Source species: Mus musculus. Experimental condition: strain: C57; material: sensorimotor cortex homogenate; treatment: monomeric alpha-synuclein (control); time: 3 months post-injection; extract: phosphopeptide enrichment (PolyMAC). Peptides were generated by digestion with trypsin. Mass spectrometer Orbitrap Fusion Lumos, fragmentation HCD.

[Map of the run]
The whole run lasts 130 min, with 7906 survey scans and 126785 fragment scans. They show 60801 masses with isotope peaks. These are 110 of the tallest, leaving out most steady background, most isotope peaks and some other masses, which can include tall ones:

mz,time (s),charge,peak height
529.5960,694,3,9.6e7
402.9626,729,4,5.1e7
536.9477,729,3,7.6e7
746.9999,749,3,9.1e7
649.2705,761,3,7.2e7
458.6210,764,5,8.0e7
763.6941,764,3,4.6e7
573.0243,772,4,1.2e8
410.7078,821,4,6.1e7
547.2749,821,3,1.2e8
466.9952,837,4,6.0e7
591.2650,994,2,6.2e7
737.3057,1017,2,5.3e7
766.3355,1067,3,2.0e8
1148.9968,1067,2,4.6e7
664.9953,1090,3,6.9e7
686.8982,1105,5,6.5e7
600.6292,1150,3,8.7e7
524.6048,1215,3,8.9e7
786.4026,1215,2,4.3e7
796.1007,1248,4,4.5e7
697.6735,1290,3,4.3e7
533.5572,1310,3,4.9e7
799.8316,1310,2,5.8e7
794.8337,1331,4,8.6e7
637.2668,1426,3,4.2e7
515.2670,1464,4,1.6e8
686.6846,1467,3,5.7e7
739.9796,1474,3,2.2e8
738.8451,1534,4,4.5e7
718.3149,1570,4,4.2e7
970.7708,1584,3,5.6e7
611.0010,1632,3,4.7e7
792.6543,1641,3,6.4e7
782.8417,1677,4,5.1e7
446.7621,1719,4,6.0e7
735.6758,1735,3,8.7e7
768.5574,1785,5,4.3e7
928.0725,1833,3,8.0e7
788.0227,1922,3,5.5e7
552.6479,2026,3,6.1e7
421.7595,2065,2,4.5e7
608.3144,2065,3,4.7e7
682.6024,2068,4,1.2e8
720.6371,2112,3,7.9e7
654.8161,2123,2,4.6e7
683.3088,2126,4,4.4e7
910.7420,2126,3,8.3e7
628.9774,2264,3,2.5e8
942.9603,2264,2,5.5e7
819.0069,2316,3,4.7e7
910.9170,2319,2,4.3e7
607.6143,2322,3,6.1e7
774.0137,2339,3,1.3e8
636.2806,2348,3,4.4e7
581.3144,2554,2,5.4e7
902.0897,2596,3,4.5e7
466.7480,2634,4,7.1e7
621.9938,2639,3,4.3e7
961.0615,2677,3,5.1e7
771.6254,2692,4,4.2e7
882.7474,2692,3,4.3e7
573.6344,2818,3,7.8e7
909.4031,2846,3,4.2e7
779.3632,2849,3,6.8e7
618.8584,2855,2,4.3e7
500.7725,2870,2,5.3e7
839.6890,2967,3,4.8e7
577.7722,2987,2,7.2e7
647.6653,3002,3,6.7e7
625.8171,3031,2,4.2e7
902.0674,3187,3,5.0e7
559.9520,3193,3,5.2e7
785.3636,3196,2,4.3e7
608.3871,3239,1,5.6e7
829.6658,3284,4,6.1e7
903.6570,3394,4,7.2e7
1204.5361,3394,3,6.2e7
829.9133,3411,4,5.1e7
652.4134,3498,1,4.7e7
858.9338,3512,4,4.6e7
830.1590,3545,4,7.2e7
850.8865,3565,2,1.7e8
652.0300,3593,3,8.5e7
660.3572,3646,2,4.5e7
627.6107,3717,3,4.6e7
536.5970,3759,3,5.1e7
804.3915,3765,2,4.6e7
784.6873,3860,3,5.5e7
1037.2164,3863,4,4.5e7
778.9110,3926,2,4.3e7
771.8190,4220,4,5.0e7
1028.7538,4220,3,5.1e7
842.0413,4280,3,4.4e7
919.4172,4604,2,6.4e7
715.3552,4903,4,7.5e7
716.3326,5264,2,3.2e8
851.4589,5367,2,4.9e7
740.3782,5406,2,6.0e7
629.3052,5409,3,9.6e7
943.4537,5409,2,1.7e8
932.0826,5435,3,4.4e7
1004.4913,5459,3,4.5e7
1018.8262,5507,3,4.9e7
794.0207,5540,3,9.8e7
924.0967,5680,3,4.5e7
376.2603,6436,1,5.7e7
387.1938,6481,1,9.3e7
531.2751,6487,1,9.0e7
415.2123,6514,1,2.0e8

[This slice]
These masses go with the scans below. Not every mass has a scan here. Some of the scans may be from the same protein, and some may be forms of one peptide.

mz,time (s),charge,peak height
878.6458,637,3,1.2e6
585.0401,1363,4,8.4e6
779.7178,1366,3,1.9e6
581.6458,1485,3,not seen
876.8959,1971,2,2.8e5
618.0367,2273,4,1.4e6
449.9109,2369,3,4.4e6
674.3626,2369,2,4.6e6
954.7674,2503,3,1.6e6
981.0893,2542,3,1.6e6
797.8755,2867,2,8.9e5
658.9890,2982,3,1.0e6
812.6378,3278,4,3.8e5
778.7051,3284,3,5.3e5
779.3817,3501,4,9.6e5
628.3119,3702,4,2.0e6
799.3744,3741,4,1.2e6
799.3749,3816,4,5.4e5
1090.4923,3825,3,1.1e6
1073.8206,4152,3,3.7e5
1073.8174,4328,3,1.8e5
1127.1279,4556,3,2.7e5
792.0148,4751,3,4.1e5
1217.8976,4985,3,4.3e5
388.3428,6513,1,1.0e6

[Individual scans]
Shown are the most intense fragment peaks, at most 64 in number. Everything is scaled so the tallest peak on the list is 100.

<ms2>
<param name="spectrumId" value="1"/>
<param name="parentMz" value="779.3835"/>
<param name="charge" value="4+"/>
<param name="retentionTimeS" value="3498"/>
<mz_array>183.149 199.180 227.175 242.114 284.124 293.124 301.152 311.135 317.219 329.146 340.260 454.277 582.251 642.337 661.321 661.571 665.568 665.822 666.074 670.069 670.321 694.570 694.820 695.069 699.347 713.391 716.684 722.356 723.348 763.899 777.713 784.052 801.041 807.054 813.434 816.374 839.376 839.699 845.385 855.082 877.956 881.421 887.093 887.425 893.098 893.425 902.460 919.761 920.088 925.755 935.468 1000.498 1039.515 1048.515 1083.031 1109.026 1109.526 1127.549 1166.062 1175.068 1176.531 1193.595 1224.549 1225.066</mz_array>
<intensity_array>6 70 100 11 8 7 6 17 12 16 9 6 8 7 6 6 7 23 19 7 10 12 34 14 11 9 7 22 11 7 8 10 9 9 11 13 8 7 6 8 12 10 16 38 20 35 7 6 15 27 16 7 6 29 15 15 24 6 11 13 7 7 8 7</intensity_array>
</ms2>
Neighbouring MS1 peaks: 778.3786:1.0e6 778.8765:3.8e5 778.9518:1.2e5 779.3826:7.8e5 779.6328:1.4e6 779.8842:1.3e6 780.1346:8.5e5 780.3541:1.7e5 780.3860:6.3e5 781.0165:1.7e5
Candidate: LLLPGSSPSS[Phospho]PEDEVKDREGEVTASHGLK
Reliability: 90%
Source protein: Protein furry homolog (Fry, E9Q8I9)
What each peak is: 199.18 a2+, 227.18 b2+, 242.11 internal PGS, 317.22 y3+, 329.15 internal PGSS, 340.26 b3+, 454.28 y4+, 642.34 y12++, 694.57 y26++++, 694.82 y26++++ isotope, 695.07 y26++++ 2nd isotope, 699.35 y19+++, 713.39 y7+, 763.90 y14++, 813.43 y15++, 816.37 y22+++, 845.39 y23+++, 877.96 y16++, 925.76 y26+++, 935.47 y17++, 1039.52 y19-H2O++, 1048.52 y19++, 1083.03 y20-H3PO4++, 1175.07 y22-H3PO4++

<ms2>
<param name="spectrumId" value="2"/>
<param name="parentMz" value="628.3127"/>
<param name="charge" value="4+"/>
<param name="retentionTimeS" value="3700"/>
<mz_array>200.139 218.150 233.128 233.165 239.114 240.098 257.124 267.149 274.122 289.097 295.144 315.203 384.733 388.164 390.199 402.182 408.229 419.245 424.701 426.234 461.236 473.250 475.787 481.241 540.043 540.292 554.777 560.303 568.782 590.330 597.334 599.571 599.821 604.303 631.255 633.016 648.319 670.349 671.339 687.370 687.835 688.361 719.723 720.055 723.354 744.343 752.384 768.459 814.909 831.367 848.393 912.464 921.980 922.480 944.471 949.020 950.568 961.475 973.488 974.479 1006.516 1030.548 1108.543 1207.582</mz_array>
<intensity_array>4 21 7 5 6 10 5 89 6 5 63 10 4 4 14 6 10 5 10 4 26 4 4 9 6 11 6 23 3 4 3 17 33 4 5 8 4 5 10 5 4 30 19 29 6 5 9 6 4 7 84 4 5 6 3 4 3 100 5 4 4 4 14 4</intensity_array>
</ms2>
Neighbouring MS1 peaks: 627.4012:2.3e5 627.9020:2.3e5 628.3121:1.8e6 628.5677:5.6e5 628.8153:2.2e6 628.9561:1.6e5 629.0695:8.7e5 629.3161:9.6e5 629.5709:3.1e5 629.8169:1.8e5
Candidate: [Gln->pyro-Glu]-QQPYQM[Oxidation]RPSLYALS[Phospho]PVKEPAK
Reliability: 90%
Source protein: Synaptopodin (Synpo, Q8CC35)
What each peak is: 200.14 y2-H2O+, 218.15 y2+, 240.10 b2+, 315.20 y3+, 384.73 y7++, 419.25 y8-H3PO4++, 426.23 y4-H2O+, 475.79 y9-H3PO4++, 560.30 y10++, 768.46 y7+, 950.57 y9-H3PO4+, 1030.55 y9-H2O+

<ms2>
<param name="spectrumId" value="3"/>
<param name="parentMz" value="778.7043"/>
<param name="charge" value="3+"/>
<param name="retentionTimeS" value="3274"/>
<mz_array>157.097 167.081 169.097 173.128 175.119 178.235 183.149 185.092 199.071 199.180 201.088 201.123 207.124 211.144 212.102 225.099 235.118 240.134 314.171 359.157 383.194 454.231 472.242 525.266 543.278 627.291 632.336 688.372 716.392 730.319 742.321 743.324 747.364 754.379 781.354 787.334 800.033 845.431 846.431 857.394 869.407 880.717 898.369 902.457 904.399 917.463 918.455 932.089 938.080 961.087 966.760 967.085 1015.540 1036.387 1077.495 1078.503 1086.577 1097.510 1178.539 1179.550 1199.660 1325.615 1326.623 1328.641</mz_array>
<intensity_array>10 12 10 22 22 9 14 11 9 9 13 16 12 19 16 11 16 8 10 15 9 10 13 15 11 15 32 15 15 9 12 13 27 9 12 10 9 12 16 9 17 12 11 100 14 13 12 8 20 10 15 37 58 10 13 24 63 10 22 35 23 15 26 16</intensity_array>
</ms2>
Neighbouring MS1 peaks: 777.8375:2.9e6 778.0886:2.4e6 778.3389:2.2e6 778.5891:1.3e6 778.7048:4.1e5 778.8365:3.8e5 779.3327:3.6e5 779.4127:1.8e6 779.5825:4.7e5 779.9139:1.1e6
Candidate: no confident match
Part of the spectrum fits: ASAELALGENNEVLK, charge 2, m/z 779.41; its peaks: 359.16 b4+, 472.24 b5+, 543.28 b6+, 716.39 y6+, 845.43 y7+, 902.46 y8+, 1015.54 y9+, 1086.58 y10+, 1199.66 y11+

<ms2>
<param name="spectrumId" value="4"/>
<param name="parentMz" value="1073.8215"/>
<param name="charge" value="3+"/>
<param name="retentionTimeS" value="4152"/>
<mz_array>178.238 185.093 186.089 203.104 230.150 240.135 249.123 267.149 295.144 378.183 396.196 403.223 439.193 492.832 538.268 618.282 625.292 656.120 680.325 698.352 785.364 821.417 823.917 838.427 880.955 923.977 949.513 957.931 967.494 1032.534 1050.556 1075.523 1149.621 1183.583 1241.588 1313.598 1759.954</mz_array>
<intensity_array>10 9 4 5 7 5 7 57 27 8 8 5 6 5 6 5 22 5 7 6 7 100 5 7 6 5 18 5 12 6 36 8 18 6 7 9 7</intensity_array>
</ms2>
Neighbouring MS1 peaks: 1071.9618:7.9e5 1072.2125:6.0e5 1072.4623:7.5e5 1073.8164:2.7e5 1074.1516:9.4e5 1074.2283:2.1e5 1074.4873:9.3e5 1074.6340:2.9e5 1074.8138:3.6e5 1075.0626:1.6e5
Candidate: FFTTGSDSESESSLS[Phospho]GEELVTKPVSGNYGK
Reliability: 55%
Competing matches: FFTTGSDSESESS[Phospho]LSGEELVTKPVSGNYGK 25%; FFTTGSDSESES[Phospho]SLSGEELVTKPVSGNYGK 10%
Positional isomers that this scan does not fully resolve.
Source protein: Eukaryotic translation initiation factor 3 subunit C (Eif3c, Q8R1B4)
What each peak is under the best match: 185.09 internal TT-H2O, 203.10 internal TT, 230.15 internal TK, 249.12 internal FT, 267.15 a2+, 295.14 b2+, 378.18 b3-H2O+, 396.20 b3+, 538.27 y5+, 625.29 y6+, 821.42 y8+, 823.92 y16-H3PO4++, 923.98 y18-H3PO4++, 949.51 y9+, 967.49 y19-H3PO4++, 1032.53 y10-H2O+, 1050.56 y10+, 1075.52 y21-H3PO4++, 1149.62 y11+, 1183.58 y23-H3PO4++, 1759.95 y17-H3PO4+

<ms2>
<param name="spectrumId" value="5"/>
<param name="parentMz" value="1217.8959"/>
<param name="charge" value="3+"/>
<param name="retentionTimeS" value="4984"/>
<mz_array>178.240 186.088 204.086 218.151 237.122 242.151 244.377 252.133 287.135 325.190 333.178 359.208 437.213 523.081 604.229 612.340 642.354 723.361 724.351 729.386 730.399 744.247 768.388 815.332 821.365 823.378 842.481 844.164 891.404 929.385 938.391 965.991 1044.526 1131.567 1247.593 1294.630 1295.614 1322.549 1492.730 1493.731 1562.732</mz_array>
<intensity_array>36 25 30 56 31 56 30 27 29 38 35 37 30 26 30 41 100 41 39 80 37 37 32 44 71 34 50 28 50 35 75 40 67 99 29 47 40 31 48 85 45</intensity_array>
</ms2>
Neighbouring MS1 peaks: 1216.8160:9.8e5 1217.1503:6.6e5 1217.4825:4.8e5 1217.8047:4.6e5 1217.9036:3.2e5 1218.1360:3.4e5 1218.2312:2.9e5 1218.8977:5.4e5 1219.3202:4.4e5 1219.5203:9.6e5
Candidate: SS[Phospho]PGLYTAPVQDSLQPTAVS[Phospho]PTYSSDISPVSPSR
Reliability: 10%
Competing matches: S[Phospho]S[Phospho]PGLYTAPVQDSLQPTAVSPTYSSDISPVSPSR 10%; SSPGLYT[Phospho]APVQDSLQPTAVS[Phospho]PTYSSDISPVSPSR 10%; SS[Phospho]PGLYT[Phospho]APVQDSLQPTAVSPTYSSDISPVSPSR 5%; anything else 65%
Positional isomers that this scan does not fully resolve.
Source protein: Synaptopodin (Synpo, Q8CC35), if the peptide is right
What each peak is under the best match: 325.19 internal PVQ, 359.21 y3+, 642.35 y6+, 729.39 y7+, 821.37 y15-H2O++, 842.48 y8+, 1044.53 y10+, 1131.57 y11+, 1294.63 y12+, 1492.73 y14+, 1493.73 y14+ isotope

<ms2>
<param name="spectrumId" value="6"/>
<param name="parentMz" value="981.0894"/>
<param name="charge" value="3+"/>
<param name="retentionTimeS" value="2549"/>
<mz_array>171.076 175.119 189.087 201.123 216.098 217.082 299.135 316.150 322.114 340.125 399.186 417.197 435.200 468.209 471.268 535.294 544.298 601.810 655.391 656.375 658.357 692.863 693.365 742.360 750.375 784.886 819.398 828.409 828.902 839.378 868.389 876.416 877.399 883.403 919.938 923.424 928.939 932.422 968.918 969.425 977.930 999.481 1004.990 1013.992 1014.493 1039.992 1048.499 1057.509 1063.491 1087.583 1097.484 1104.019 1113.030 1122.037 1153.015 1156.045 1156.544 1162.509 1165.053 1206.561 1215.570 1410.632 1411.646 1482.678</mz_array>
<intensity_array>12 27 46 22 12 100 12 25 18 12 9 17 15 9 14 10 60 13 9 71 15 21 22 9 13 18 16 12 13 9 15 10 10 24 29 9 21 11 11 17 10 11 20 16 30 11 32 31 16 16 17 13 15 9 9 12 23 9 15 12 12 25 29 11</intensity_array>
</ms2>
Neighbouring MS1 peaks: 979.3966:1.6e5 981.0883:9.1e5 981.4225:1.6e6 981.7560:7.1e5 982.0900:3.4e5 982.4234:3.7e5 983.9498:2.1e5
Candidate: SEVTSQSGLSNSS[Phospho]DS[Phospho]LDSSTRPPSVTR
Reliability: 50%
Competing matches: SEVTSQSGLSNS[Phospho]SDS[Phospho]LDSSTRPPSVTR 30%; SEVTSQSGLS[Phospho]NSSDS[Phospho]LDSSTRPPSVTR 5%; anything else 15%
Positional isomers that this scan does not fully resolve.
Source protein: Disks large-associated protein 4 (Dlgap4, B1AZP2)
What each peak is under the best match: 175.12 y1+, 189.09 a2+, 217.08 b2+, 316.15 b3+, 399.19 b4-H2O+, 417.20 b4+, 535.29 y10-H2O++, 544.30 y10++, 601.81 y11++, 656.38 y6+, 658.36 y12++, 692.86 y13-H3PO4++, 693.37 y13-H3PO4++ isotope, 750.38 y14-H3PO4++, 877.40 y16-H3PO4++, 977.93 y18-H3PO4++, 1087.58 y10+

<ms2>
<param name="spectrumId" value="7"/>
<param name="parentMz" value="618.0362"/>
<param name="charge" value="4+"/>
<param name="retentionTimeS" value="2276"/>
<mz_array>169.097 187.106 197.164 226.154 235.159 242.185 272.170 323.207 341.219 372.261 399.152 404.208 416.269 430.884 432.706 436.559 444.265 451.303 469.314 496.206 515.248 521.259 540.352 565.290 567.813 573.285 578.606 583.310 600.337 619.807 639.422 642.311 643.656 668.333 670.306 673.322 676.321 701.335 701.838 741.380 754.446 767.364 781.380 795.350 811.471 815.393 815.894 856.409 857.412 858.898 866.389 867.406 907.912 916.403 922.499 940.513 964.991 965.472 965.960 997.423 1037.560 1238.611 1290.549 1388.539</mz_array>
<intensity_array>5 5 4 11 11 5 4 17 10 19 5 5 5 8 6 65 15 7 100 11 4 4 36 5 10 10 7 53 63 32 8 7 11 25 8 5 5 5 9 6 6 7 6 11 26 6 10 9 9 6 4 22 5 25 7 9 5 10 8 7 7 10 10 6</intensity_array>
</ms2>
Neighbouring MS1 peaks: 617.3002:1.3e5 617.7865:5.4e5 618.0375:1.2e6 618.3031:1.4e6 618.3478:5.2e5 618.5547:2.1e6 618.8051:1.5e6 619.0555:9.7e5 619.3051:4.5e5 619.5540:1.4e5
Candidate: GSGREEEKGVVT[Phospho]N[Deamidated]GLDVSPAEEK via the M+1 peak
Reliability: 25%
Competing matches: GSGREEEKGVVTNGLDVS[Phospho]PAEEK via the M+2 peak 15%; anything else 60%
Source protein: Neurofilament medium polypeptide (Nefm, P08553), if the peptide is right
What each peak is under the best match: 515.25 b10++, 573.29 y5+, 642.31 y6-H2O+, 741.38 y7-H2O+, 856.41 y8-H2O+, 857.41 y8-H2O+ isotope

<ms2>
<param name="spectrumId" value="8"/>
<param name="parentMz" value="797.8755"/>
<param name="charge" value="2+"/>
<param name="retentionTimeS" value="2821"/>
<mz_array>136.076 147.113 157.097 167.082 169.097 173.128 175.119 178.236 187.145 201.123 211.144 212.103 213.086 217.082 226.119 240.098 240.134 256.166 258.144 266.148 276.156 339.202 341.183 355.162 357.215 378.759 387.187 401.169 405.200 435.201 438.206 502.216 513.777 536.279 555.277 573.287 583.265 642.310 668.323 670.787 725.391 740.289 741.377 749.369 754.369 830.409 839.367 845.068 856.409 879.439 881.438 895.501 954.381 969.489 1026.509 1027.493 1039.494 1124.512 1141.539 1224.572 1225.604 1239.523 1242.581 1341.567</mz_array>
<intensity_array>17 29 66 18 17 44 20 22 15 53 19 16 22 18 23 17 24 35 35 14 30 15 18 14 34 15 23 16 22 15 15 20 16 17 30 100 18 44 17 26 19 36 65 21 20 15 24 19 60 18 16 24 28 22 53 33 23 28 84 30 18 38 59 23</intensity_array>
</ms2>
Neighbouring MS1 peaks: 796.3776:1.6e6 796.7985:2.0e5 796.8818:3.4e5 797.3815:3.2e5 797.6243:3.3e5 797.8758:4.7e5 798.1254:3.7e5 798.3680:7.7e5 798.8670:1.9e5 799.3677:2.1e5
Candidate: GVVTNGLDVS[Phospho]PAEEK
Reliability: 99%
Source protein: Neurofilament medium polypeptide (Nefm, P08553)
What each peak is: 147.11 y1+, 157.10 b2+, 169.10 internal PA, 173.13 internal VT-CO, 201.12 internal VT, 256.17 b3+, 258.14 y2-H2O+, 276.16 y2+, 339.20 b4-H2O+, 357.22 b4+, 387.19 y3-H2O+, 405.20 y3+, 555.28 y5-H2O+, 573.29 y5+, 642.31 y6-H3PO4+, 740.29 y6+, 741.38 y7-H3PO4+, 839.37 y7+, 856.41 y8-H3PO4+, 954.38 y8+, 969.49 y9-H3PO4+, 1026.51 y10-H3PO4+

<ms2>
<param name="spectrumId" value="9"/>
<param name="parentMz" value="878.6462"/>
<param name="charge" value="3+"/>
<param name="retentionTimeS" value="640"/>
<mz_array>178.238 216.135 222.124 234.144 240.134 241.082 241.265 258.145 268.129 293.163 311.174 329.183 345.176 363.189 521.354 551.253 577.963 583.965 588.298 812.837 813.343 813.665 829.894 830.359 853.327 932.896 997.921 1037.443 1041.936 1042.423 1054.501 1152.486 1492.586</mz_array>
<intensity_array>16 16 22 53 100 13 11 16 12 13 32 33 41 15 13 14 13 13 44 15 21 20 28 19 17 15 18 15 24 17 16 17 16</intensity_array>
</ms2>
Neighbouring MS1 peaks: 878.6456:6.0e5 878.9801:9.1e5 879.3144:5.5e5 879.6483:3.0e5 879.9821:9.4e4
Candidate: EKAEEEGGS[Phospho]EEEGS[Phospho]DRS[Phospho]PQESK
Reliability: 80%
Competing matches: anything else 20%
Source protein: Neurofilament medium polypeptide (Nefm, P08553), if the peptide is right
What each peak is: 216.14 y2-H2O+, 234.14 y2+, 240.13 b2-H2O+, 258.15 b2+, 311.17 b3-H2O+, 329.18 b3+, 345.18 y3-H2O+, 363.19 y3+, 588.30 y5+, 830.36 b8+, 1152.49 y10-H3PO4+

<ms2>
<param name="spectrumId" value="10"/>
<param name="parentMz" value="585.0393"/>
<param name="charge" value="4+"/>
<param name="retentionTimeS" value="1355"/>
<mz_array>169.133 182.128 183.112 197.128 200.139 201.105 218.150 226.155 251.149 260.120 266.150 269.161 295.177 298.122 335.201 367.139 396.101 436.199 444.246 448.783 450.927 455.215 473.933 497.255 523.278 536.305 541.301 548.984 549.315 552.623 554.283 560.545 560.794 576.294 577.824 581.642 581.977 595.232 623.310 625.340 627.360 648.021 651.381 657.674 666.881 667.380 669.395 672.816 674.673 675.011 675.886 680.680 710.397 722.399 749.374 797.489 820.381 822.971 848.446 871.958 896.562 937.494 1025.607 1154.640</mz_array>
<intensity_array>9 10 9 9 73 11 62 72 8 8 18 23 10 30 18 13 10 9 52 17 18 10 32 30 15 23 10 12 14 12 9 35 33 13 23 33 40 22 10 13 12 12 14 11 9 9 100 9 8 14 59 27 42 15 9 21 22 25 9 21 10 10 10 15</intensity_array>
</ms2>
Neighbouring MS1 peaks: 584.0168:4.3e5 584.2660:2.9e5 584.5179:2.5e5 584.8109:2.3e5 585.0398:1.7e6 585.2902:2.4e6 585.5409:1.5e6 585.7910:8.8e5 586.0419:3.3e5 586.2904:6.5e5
Candidate: AKS[Phospho]PMPKS[Phospho]PVEEVKPKPEAK
Reliability: 99%
Source protein: Neurofilament medium polypeptide (Nefm, P08553)
What each peak is: 169.13 internal PV-CO, 182.13 b2-H2O+, 183.11 b2-NH3+, 197.13 internal PV, 200.14 b2+, 218.15 y2+, 226.16 internal PK, 269.16 b3-H3PO4+, 298.12 b5++, 335.20 y6++, 367.14 b3+, 396.10 internal S[Phospho]PM, 444.25 y4+, 448.78 y8++, 450.93 y12+++, 455.22 internal PVEE, 497.26 b5-H3PO4+, 554.28 internal PVEEV, 560.55 p-H3PO4++++, 560.79 p-H3PO4++++ isotope, 577.82 y10++, 581.64 y15+++, 581.98 y15+++ isotope, 595.23 b5+, 627.36 y11++, 651.38 y6-H2O+, 657.67 y17+++, 666.88 y12-H2O++, 667.38 y12-NH3++, 669.40 y6+, 675.89 y12++, 710.40 y13-H3PO4++, 722.40 b7-H3PO4+, 797.49 y7+, 820.38 b7+, 822.97 y15-H3PO4++, 871.96 y15++, 896.56 y8+, 1025.61 y9+, 1154.64 y10+

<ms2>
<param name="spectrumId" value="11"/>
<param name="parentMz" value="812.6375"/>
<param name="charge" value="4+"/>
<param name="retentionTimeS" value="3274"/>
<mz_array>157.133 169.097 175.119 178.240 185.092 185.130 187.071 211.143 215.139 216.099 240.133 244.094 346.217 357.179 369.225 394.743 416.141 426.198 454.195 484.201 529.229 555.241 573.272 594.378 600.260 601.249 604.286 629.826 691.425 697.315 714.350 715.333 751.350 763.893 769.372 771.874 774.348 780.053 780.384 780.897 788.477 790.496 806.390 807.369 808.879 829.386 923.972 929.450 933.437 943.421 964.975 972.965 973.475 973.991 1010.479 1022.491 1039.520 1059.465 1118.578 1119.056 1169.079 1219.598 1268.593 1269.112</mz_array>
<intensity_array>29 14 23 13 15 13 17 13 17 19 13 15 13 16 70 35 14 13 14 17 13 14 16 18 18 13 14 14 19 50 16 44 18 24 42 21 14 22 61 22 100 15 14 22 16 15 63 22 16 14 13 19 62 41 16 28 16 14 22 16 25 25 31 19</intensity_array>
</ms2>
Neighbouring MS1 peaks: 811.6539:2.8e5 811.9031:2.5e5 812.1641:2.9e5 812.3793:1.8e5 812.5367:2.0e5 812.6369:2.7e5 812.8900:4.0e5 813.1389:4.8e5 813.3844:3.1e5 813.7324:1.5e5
Candidate: IADGNEITTGTMVSSIDSEKQDS[Phospho]PPPKPPR
Reliability: 60%
Competing matches: IADGNEITTGTMVSSIDS[Phospho]EKQDSPPPKPPR 30%
Positional isomers that this scan does not fully resolve.
Source protein: Tyrosine-protein phosphatase non-receptor type 12 (Ptpn12, P35831)
What each peak is under the best match: 157.13 a2+, 175.12 y1+, 185.13 b2+, 244.09 internal ADG, 346.22 y6++, 357.18 b4+, 369.23 y3+, 394.74 y7++, 416.14 internal DGNE, 454.20 b5-NH3+, 594.38 y5+, 600.26 b6+, 691.43 y6+, 771.87 y13++, 780.38 y14-H3PO4++, 788.48 y7+, 829.39 y14++, 923.97 y17-H3PO4++, 929.45 y16++, 972.97 y17++, 1022.49 y18++

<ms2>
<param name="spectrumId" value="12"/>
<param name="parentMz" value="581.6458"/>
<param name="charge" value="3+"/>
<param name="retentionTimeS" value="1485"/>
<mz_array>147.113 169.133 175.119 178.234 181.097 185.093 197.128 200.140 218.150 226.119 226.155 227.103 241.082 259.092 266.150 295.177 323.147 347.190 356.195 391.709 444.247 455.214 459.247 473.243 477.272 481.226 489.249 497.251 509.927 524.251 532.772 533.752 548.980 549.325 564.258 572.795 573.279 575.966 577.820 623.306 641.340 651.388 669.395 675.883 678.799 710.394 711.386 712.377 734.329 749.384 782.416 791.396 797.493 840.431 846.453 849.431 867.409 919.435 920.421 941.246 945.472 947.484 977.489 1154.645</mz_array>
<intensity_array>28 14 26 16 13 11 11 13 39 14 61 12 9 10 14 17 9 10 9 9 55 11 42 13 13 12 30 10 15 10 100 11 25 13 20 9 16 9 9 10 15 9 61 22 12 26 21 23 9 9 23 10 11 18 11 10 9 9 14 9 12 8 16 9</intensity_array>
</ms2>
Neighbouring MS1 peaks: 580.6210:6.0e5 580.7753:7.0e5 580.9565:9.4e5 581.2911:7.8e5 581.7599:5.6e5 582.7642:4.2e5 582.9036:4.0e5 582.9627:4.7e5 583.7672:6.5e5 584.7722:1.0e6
Against scan 10, this peptide measures about 594.21 Da lighter. Shared peaks include that scan's y2+, y4+, y6+, y7+, y10+, y10++ and y12++.
Candidate: PKS[Phospho]PVEEVKPKPEAK
Reliability: 99%
Source protein: Neurofilament medium polypeptide (Nefm, P08553)
What each peak is: 147.11 y1+, 200.14 y2-H2O+, 218.15 y2+, 226.16 b2+, 295.18 b3-H3PO4+, 347.19 y3+, 444.25 y4+, 455.21 internal PVEE, 548.98 p-H3PO4+++, 575.97 p-NH3+++, 577.82 y10++, 641.34 b11-H2O++, 651.39 y6-H2O+, 669.40 y6+, 675.88 y12++, 710.39 y13-H3PO4++, 749.38 b7-H3PO4+, 797.49 y7+, 1154.65 y10+

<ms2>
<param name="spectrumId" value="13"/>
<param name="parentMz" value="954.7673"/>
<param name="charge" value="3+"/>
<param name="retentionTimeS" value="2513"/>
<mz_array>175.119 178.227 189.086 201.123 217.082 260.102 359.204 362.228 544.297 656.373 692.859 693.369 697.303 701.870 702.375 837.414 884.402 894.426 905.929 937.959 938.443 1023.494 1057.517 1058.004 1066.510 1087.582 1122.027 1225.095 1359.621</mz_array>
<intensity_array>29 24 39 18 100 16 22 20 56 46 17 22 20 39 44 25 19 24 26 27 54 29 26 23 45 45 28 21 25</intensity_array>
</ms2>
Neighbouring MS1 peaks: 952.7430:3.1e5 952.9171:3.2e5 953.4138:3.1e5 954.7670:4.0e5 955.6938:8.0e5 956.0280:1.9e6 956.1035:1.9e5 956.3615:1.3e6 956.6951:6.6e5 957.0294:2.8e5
Candidate: SEVTSQSGLSNS[Phospho]SDSLDSSTRPPSVTR via the M+1 peak
Reliability: 50%
Competing matches: SEVTSQSGLSNSS[Phospho]DSLDSSTRPPSVTR via the M+1 peak 25%; SEVTSQSGLSNSSDS[Phospho]LDSSTRPPSVTR via the M+1 peak 10%
Positional isomers that this scan does not fully resolve.
Source protein: Disks large-associated protein 4 (Dlgap4, B1AZP2)
What each peak is under the best match: 175.12 y1+, 189.09 a2+, 201.12 internal VT, 217.08 b2+, 544.30 y10++, 656.37 y6+, 692.86 y13-H2O++, 701.87 y13++, 702.38 y13++ isotope, 837.41 y16-H3PO4++, 894.43 y17-H3PO4++, 1066.51 y21-H3PO4++, 1087.58 y10+

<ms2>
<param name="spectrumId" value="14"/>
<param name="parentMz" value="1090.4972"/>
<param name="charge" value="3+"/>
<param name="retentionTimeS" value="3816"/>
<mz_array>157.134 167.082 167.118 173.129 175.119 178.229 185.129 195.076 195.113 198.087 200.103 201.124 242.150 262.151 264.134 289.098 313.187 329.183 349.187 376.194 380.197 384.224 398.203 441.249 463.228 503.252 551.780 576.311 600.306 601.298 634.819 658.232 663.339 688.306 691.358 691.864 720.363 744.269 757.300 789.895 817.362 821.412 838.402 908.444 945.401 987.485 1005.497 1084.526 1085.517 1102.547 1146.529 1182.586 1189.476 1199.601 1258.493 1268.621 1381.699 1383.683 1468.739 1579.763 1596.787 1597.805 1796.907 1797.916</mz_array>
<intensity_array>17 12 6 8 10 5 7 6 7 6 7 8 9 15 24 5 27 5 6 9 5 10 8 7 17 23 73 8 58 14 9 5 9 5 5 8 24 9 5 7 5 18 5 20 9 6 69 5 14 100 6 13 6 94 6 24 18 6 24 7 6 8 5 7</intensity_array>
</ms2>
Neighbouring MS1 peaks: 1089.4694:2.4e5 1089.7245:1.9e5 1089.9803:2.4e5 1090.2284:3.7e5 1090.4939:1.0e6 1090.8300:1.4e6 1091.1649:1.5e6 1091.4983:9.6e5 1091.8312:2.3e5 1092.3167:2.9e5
Candidate: AIQAGC[Carbamidomethyl]SQEEDSVSLQSLS[Phospho]PPPSTGSLSNSR
Reliability: 99%
Source protein: Disks large-associated protein 4 (Dlgap4, B1AZP2)
What each peak is: 157.13 a2+, 167.12 b2-H2O+, 173.13 internal SL-CO, 175.12 y1+, 185.13 b2+, 195.11 internal PP, 200.10 internal QA, 201.12 internal SL, 242.15 internal IQ, 262.15 y2+, 289.10 internal AGC[Carbamidomethyl], 313.19 b3+, 329.18 internal SLQ, 376.19 y3+, 384.22 b4+, 441.25 b5+, 463.23 y4+, 503.25 y10++, 551.78 y11++, 576.31 y5+, 600.31 y12++, 634.82 y13-H3PO4++, 663.34 y6+, 688.31 b7+, 691.36 y14-H3PO4++, 691.86 y14-H3PO4++ isotope, 720.36 y7+, 821.41 y8+, 908.44 y9+, 945.40 b9+, 987.49 y10-H2O+, 1005.50 y10+, 1085.52 y11-NH3+, 1102.55 y11+, 1182.59 y12-NH3+, 1189.48 b11+, 1199.60 y12+, 1258.49 b12-H2O+, 1268.62 y13-H3PO4+, 1381.70 y14-H3PO4+, 1468.74 y15-H3PO4+, 1596.79 y16-H3PO4+, 1796.91 y18-H3PO4+, 1797.92 y18-H3PO4+ isotope

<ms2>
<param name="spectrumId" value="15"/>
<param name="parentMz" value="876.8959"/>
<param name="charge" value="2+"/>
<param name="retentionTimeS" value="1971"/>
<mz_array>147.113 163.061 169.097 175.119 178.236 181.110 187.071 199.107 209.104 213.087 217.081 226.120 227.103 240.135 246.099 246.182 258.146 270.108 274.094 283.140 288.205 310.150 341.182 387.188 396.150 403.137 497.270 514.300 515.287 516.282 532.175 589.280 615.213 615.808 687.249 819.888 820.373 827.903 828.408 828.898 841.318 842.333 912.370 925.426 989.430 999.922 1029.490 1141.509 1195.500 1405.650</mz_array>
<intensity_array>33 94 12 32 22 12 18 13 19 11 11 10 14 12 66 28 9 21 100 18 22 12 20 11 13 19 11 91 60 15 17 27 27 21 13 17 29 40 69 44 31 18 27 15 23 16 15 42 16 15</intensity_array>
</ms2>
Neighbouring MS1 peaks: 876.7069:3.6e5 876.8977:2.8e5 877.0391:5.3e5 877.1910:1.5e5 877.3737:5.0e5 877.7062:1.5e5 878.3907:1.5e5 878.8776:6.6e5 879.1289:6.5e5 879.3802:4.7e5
Candidate: RASIS[Phospho]EPSDTDPELR
Reliability: 60%
Competing matches: RAS[Phospho]ISEPSDTDPELR 15%; RASISEPS[Phospho]DTDPELR 10%; anything else 15%
Positional isomers that this scan does not fully resolve.
Source protein: Serine/threonine-protein kinase 11-interacting protein (Stk11ip, Q3TAA7)
What each peak is under the best match: 175.12 y1+, 288.21 y2+, 497.27 y4-NH3+, 514.30 y4+, 827.90 p-H3PO4++, 828.41 p-H3PO4++ isotope, 925.43 b9-H3PO4+, 1029.49 y9+, 1141.51 b11-H3PO4+

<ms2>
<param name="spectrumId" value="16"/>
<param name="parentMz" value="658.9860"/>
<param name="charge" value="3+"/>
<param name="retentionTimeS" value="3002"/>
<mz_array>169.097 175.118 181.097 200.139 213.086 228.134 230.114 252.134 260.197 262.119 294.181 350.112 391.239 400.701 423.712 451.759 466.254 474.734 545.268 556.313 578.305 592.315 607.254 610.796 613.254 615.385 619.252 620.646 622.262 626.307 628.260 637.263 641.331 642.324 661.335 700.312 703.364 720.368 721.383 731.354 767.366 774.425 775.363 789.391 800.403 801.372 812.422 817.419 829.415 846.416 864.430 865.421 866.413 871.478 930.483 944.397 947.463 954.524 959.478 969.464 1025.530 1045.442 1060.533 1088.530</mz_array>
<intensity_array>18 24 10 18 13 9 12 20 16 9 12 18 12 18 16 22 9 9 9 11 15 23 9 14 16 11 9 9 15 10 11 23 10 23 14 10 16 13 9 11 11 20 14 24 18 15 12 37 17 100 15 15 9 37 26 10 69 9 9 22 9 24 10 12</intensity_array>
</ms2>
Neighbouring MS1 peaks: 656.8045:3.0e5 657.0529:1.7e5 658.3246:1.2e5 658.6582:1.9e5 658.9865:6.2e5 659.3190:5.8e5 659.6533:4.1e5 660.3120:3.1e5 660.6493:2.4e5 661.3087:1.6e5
Candidate: KKSPDFNLTGS[Phospho]QSNMLK
Reliability: 98%
Source protein: Glutamate receptor ionotropic, NMDA 2A (Grin2a, P35436)
What each peak is: 200.14 internal NL-CO, 213.09 internal PD, 228.13 internal NL, 260.20 y2+, 262.12 internal FN, 391.24 y3+, 400.70 b7-NH3++, 423.71 y8-H3PO4++, 556.31 b5+, 592.32 y5+, 661.34 y12-H3PO4++, 720.37 y6+, 767.37 y14-H3PO4++, 789.39 y7-H3PO4+, 800.40 b7-NH3+, 817.42 b7+, 846.42 y8-H3PO4+, 944.40 y8+, 947.46 y9-H3PO4+, 1045.44 y9+, 1060.53 y10-H3PO4+

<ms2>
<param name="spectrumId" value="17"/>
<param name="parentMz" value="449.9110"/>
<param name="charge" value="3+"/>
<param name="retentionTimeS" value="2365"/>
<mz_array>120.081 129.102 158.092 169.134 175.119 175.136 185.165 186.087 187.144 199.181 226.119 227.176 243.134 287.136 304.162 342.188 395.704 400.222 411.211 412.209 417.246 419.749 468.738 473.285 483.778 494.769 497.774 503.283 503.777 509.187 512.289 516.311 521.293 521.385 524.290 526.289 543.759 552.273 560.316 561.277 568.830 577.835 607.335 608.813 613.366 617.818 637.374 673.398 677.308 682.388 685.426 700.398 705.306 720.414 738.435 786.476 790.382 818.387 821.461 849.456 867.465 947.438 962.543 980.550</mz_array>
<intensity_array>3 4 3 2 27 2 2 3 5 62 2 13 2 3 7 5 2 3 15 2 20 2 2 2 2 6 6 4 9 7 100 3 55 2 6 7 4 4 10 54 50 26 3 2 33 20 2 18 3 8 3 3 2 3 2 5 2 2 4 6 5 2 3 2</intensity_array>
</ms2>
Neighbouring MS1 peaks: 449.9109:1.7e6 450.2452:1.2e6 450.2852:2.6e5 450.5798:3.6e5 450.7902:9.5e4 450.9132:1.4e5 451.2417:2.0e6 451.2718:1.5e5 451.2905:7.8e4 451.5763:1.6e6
Candidate: LLGQRS[Phospho]PVLER
Reliability: 99%
Source protein: Synaptopodin (Synpo, Q8CC35)
What each peak is: 158.09 y1-NH3+, 175.12 y1+, 186.09 internal GQ, 199.18 a2+, 227.18 b2+, 243.13 internal LE, 287.14 y2-NH3+, 304.16 y2+, 342.19 internal GQR, 400.22 y3-NH3+, 417.25 y3+, 419.75 y7-H3PO4++, 468.74 y7++, 483.78 y8-H3PO4++, 509.19 internal GQRS[Phospho], 512.29 y9-H3PO4++, 516.31 y4+, 552.27 y9-H2O++, 561.28 y9++, 568.83 y10-H3PO4++, 608.81 y10-H2O++, 613.37 y5+, 617.82 y10++, 637.37 b6-H3PO4+, 682.39 y6-H3PO4+

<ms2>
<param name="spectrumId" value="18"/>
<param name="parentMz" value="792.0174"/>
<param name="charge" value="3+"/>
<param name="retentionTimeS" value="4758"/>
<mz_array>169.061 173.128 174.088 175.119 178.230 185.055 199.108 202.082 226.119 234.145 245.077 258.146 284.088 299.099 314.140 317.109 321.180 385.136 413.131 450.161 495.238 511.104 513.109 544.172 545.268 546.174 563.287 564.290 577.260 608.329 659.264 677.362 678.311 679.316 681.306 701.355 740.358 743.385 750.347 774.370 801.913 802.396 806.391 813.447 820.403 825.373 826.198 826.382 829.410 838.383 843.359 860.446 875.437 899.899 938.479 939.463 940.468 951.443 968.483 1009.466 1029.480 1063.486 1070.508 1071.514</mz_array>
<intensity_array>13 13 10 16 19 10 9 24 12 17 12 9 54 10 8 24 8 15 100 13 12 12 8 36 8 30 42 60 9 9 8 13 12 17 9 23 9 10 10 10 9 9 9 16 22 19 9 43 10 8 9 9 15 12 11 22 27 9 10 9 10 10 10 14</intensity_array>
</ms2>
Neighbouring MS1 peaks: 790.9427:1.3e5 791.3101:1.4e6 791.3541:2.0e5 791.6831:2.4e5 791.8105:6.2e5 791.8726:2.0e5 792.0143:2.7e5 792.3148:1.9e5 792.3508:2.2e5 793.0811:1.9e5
Candidate: NSDLFTVLS[Phospho]RSSS[Phospho]PDLSSSSK
Reliability: 50%
Competing matches: NSDLFTVLSRSS[Phospho]S[Phospho]PDLSSSSK 15%; NSDLFTVLSRS[Phospho]SS[Phospho]PDLSSSSK 10%; NSDLFTVLS[Phospho]RSS[Phospho]SPDLSSSSK 10%
Positional isomers that this scan does not fully resolve.
Source protein: Protein furry homolog (Fry, E9Q8I9)
What each peak is under the best match: 174.09 a2+, 185.06 b2-NH3+, 202.08 b2+, 234.15 y2+, 299.10 b3-H2O+, 317.11 b3+, 321.18 y3+, 495.24 y5+, 577.26 b5+, 608.33 y6+, 678.31 b6+, 750.35 y14-H3PO4++, 802.40 y8-H2O+, 820.40 y8+, 1029.48 y18++, 1063.49 y11-H3PO4+

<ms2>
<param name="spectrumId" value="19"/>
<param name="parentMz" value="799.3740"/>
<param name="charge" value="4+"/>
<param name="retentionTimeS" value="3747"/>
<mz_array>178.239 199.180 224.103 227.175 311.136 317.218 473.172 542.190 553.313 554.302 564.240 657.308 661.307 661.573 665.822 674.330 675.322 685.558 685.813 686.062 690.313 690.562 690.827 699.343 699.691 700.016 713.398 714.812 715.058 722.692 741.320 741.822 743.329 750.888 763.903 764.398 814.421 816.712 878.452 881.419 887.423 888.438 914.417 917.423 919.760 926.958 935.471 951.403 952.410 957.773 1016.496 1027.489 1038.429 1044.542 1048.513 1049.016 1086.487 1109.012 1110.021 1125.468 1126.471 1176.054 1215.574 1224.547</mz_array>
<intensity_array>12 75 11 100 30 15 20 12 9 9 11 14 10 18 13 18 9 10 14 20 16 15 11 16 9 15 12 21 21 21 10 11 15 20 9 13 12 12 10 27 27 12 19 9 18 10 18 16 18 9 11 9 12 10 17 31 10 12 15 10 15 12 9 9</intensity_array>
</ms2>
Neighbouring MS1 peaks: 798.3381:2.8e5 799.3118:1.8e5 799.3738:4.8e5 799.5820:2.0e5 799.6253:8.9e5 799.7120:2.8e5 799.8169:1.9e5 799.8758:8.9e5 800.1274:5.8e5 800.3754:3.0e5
Candidate: LLLPGSS[Phospho]PSS[Phospho]PEDEVKDREGEVTASHGLK
Reliability: 45%
Competing matches: LLLPGS[Phospho]S[Phospho]PSSPEDEVKDREGEVTASHGLK 15%; LLLPGS[Phospho]SPSS[Phospho]PEDEVKDREGEVTASHGLK 10%; LLLPGSS[Phospho]PS[Phospho]SPEDEVKDREGEVTASHGLK 10%; anything else 20%
Positional isomers that this scan does not fully resolve.
Source protein: Protein furry homolog (Fry, E9Q8I9), if the peptide is right
What each peak is under the best match: 199.18 a2+, 227.18 b2+, 317.22 y3+, 699.34 y19+++, 713.40 y7+, 763.90 y14++, 764.40 y14++ isotope, 914.42 b25+++, 926.96 y17-NH3++, 935.47 y17++, 952.41 y26+++, 1048.51 y19++, 1049.02 y19++ isotope

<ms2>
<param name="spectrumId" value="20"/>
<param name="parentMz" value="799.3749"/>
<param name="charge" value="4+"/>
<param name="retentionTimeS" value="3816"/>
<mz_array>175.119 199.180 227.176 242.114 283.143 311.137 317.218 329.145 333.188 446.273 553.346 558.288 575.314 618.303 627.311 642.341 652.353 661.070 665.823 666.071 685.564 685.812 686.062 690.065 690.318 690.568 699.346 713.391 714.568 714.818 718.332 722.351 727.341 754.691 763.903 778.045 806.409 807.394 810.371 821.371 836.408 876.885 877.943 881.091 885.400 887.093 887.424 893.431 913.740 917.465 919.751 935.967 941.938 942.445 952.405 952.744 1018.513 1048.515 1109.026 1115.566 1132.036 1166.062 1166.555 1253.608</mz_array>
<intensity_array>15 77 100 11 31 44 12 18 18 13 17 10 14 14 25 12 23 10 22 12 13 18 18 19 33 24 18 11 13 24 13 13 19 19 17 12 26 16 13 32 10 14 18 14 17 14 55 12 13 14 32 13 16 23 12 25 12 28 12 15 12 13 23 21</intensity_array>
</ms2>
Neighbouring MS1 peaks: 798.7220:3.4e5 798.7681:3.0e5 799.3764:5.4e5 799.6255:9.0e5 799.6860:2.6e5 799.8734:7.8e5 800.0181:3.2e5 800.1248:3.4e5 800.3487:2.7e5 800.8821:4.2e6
Candidate: LLLPGSS[Phospho]PSS[Phospho]PEDEVKDREGEVTASHGLK
Reliability: 45%
Competing matches: LLLPGS[Phospho]S[Phospho]PSSPEDEVKDREGEVTASHGLK 15%; LLLPGS[Phospho]SPSS[Phospho]PEDEVKDREGEVTASHGLK 10%; LLLPGSS[Phospho]PS[Phospho]SPEDEVKDREGEVTASHGLK 10%; anything else 20%
Positional isomers that this scan does not fully resolve.
Source protein: Protein furry homolog (Fry, E9Q8I9), if the peptide is right
What each peak is under the best match: 199.18 a2+, 227.18 b2+, 242.11 internal PGS, 317.22 y3+, 642.34 y12++, 699.35 y19+++, 713.39 y7+, 763.90 y14++, 877.94 y16++, 885.40 b24+++, 952.41 y26+++, 952.74 y26+++ isotope, 1048.52 y19++, 1132.04 y20++

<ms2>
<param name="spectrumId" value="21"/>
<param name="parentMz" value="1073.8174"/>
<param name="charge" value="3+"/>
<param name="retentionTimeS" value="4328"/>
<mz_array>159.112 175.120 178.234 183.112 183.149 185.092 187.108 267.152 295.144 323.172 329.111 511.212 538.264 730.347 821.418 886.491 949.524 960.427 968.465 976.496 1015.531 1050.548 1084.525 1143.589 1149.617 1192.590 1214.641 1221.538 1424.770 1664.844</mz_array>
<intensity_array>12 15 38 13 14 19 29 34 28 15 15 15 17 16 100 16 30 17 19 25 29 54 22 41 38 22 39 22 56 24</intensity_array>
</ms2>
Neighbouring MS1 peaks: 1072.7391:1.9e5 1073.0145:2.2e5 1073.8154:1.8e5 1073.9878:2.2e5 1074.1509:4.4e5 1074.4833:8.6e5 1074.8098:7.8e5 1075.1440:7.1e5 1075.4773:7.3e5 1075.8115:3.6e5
Candidate: FFTTGS[Phospho]DSESESSLSGEELVTKPVSGNYGK
Reliability: 25%
Competing matches: FFTT[Phospho]GSDSESESSLSGEELVTKPVSGNYGK 25%; FFT[Phospho]TGSDSESESSLSGEELVTKPVSGNYGK 20%; FFTTGSDS[Phospho]ESESSLSGEELVTKPVSGNYGK 10%; anything else 20%
Positional isomers that this scan does not fully resolve.
Source protein: Eukaryotic translation initiation factor 3 subunit C (Eif3c, Q8R1B4)
What each peak is under the best match: 187.11 y2-NH3+, 267.15 a2+, 295.14 b2+, 538.26 y5+, 821.42 y8+, 949.52 y9+, 976.50 y19++, 1050.55 y10+, 1084.53 y21++, 1149.62 y11+, 1192.59 y23++, 1664.84 y16+

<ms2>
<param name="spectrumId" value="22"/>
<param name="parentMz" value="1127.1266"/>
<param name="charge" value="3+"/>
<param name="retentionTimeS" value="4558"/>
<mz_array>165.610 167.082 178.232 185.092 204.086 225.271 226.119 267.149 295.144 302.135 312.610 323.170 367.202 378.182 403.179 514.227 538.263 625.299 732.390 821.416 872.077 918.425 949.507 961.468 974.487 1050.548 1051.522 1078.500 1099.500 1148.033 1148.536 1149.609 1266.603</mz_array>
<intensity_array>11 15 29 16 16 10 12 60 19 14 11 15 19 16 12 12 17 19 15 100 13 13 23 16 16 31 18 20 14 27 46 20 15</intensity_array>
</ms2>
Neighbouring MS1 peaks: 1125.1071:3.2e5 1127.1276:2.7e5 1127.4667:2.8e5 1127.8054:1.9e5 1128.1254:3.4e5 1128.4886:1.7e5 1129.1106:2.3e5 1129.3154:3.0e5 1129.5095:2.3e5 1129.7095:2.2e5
Candidate: FFT[Phospho]TGS[Phospho]DSESESSLS[Phospho]GEELVTKPVSGNYGK
Reliability: 10%
Competing matches: FFT[Phospho]TGS[Phospho]DSESESS[Phospho]LSGEELVTKPVSGNYGK 10%; FFT[Phospho]TGS[Phospho]DSES[Phospho]ESSLSGEELVTKPVSGNYGK 5%; FFT[Phospho]TGS[Phospho]DSESES[Phospho]SLSGEELVTKPVSGNYGK 5%; anything else 70%
Positional isomers that this scan does not fully resolve.
Source protein: Eukaryotic translation initiation factor 3 subunit C (Eif3c, Q8R1B4), if the peptide is right
What each peak is under the best match: 267.15 a2+, 295.14 b2+, 367.20 y3+, 378.18 b3-H3PO4+, 538.26 y5+, 625.30 y6+, 821.42 y8+, 949.51 y9+, 1050.55 y10+, 1149.61 y11+

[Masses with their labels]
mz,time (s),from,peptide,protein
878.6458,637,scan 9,EKAEEEGGS[Phospho]EEEGS[Phospho]DRS[Phospho]PQESK (uncertain),"Nefm, if the peptide is right"
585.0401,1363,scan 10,AKS[Phospho]PMPKS[Phospho]PVEEVKPKPEAK,Nefm
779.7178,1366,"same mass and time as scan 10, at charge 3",AKS[Phospho]PMPKS[Phospho]PVEEVKPKPEAK,Nefm
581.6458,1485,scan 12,PKS[Phospho]PVEEVKPKPEAK,Nefm
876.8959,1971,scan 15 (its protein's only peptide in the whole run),RASIS[Phospho]EPSDTDPELR (site uncertain),Stk11ip (rests on one peptide)
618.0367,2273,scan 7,GSGREEEKGVVT[Phospho]N[Deamidated]GLDVSPAEEK via the M+1 peak (only a guess),"Nefm, if the peptide is right"
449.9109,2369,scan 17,LLGQRS[Phospho]PVLER,Synpo
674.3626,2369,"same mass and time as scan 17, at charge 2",LLGQRS[Phospho]PVLER,Synpo
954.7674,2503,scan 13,SEVTSQSGLSNS[Phospho]SDSLDSSTRPPSVTR via the M+1 peak (site uncertain),Dlgap4
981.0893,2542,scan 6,SEVTSQSGLSNSS[Phospho]DS[Phospho]LDSSTRPPSVTR (site uncertain),Dlgap4
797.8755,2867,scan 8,GVVTNGLDVS[Phospho]PAEEK,Nefm
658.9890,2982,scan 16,KKSPDFNLTGS[Phospho]QSNMLK,Grin2a
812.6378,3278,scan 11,IADGNEITTGTMVSSIDSEKQDS[Phospho]PPPKPPR (site uncertain),Ptpn12
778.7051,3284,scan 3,unassigned,-
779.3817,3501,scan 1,LLLPGSSPSS[Phospho]PEDEVKDREGEVTASHGLK,Fry
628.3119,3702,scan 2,[Gln->pyro-Glu]-QQPYQM[Oxidation]RPSLYALS[Phospho]PVKEPAK,Synpo
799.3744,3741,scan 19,LLLPGSS[Phospho]PSS[Phospho]PEDEVKDREGEVTASHGLK (only a guess),"Fry, if the peptide is right"
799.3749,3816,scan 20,LLLPGSS[Phospho]PSS[Phospho]PEDEVKDREGEVTASHGLK (only a guess),"Fry, if the peptide is right"
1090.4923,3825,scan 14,AIQAGC[Carbamidomethyl]SQEEDSVSLQSLS[Phospho]PPPSTGSLSNSR,Dlgap4
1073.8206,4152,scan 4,FFTTGSDSESESSLS[Phospho]GEELVTKPVSGNYGK (site uncertain),Eif3c
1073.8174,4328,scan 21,FFTTGS[Phospho]DSESESSLSGEELVTKPVSGNYGK (site uncertain),Eif3c
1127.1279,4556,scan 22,FFT[Phospho]TGS[Phospho]DSESESSLS[Phospho]GEELVTKPVSGNYGK (only a guess),"Eif3c, if the peptide is right"
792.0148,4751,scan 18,NSDLFTVLS[Phospho]RSSS[Phospho]PDLSSSSK (site uncertain),Fry
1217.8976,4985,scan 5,SS[Phospho]PGLYTAPVQDSLQPTAVS[Phospho]PTYSSDISPVSPSR (only a guess),"Synpo, if the peptide is right"
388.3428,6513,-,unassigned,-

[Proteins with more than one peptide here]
- Scans 1 and 18: 2 peptides of Protein furry homolog (Fry, E9Q8I9). These scans cover residues 1374-1402 and 1928-1948 of its 3020 residues. Scans 19 and 20 may belong here too.
- Scans 2 and 17: 2 peptides of Synaptopodin (Synpo, Q8CC35). These scans cover residues 530-540 and 792-812 of its 929 residues. Scan 5 may belong here too.
- Scans 6, 13 and 14: 2 peptides of Disks large-associated protein 4 (Dlgap4, B1AZP2). These scans cover residues 516-546 and 597-623 of its 992 residues.
- Scans 8, 10 and 12: 3 peptides of Neurofilament medium polypeptide (Nefm, P08553). These scans cover residues 603-622 and 760-774 of its 848 residues. Scans 7 and 9 may belong here too.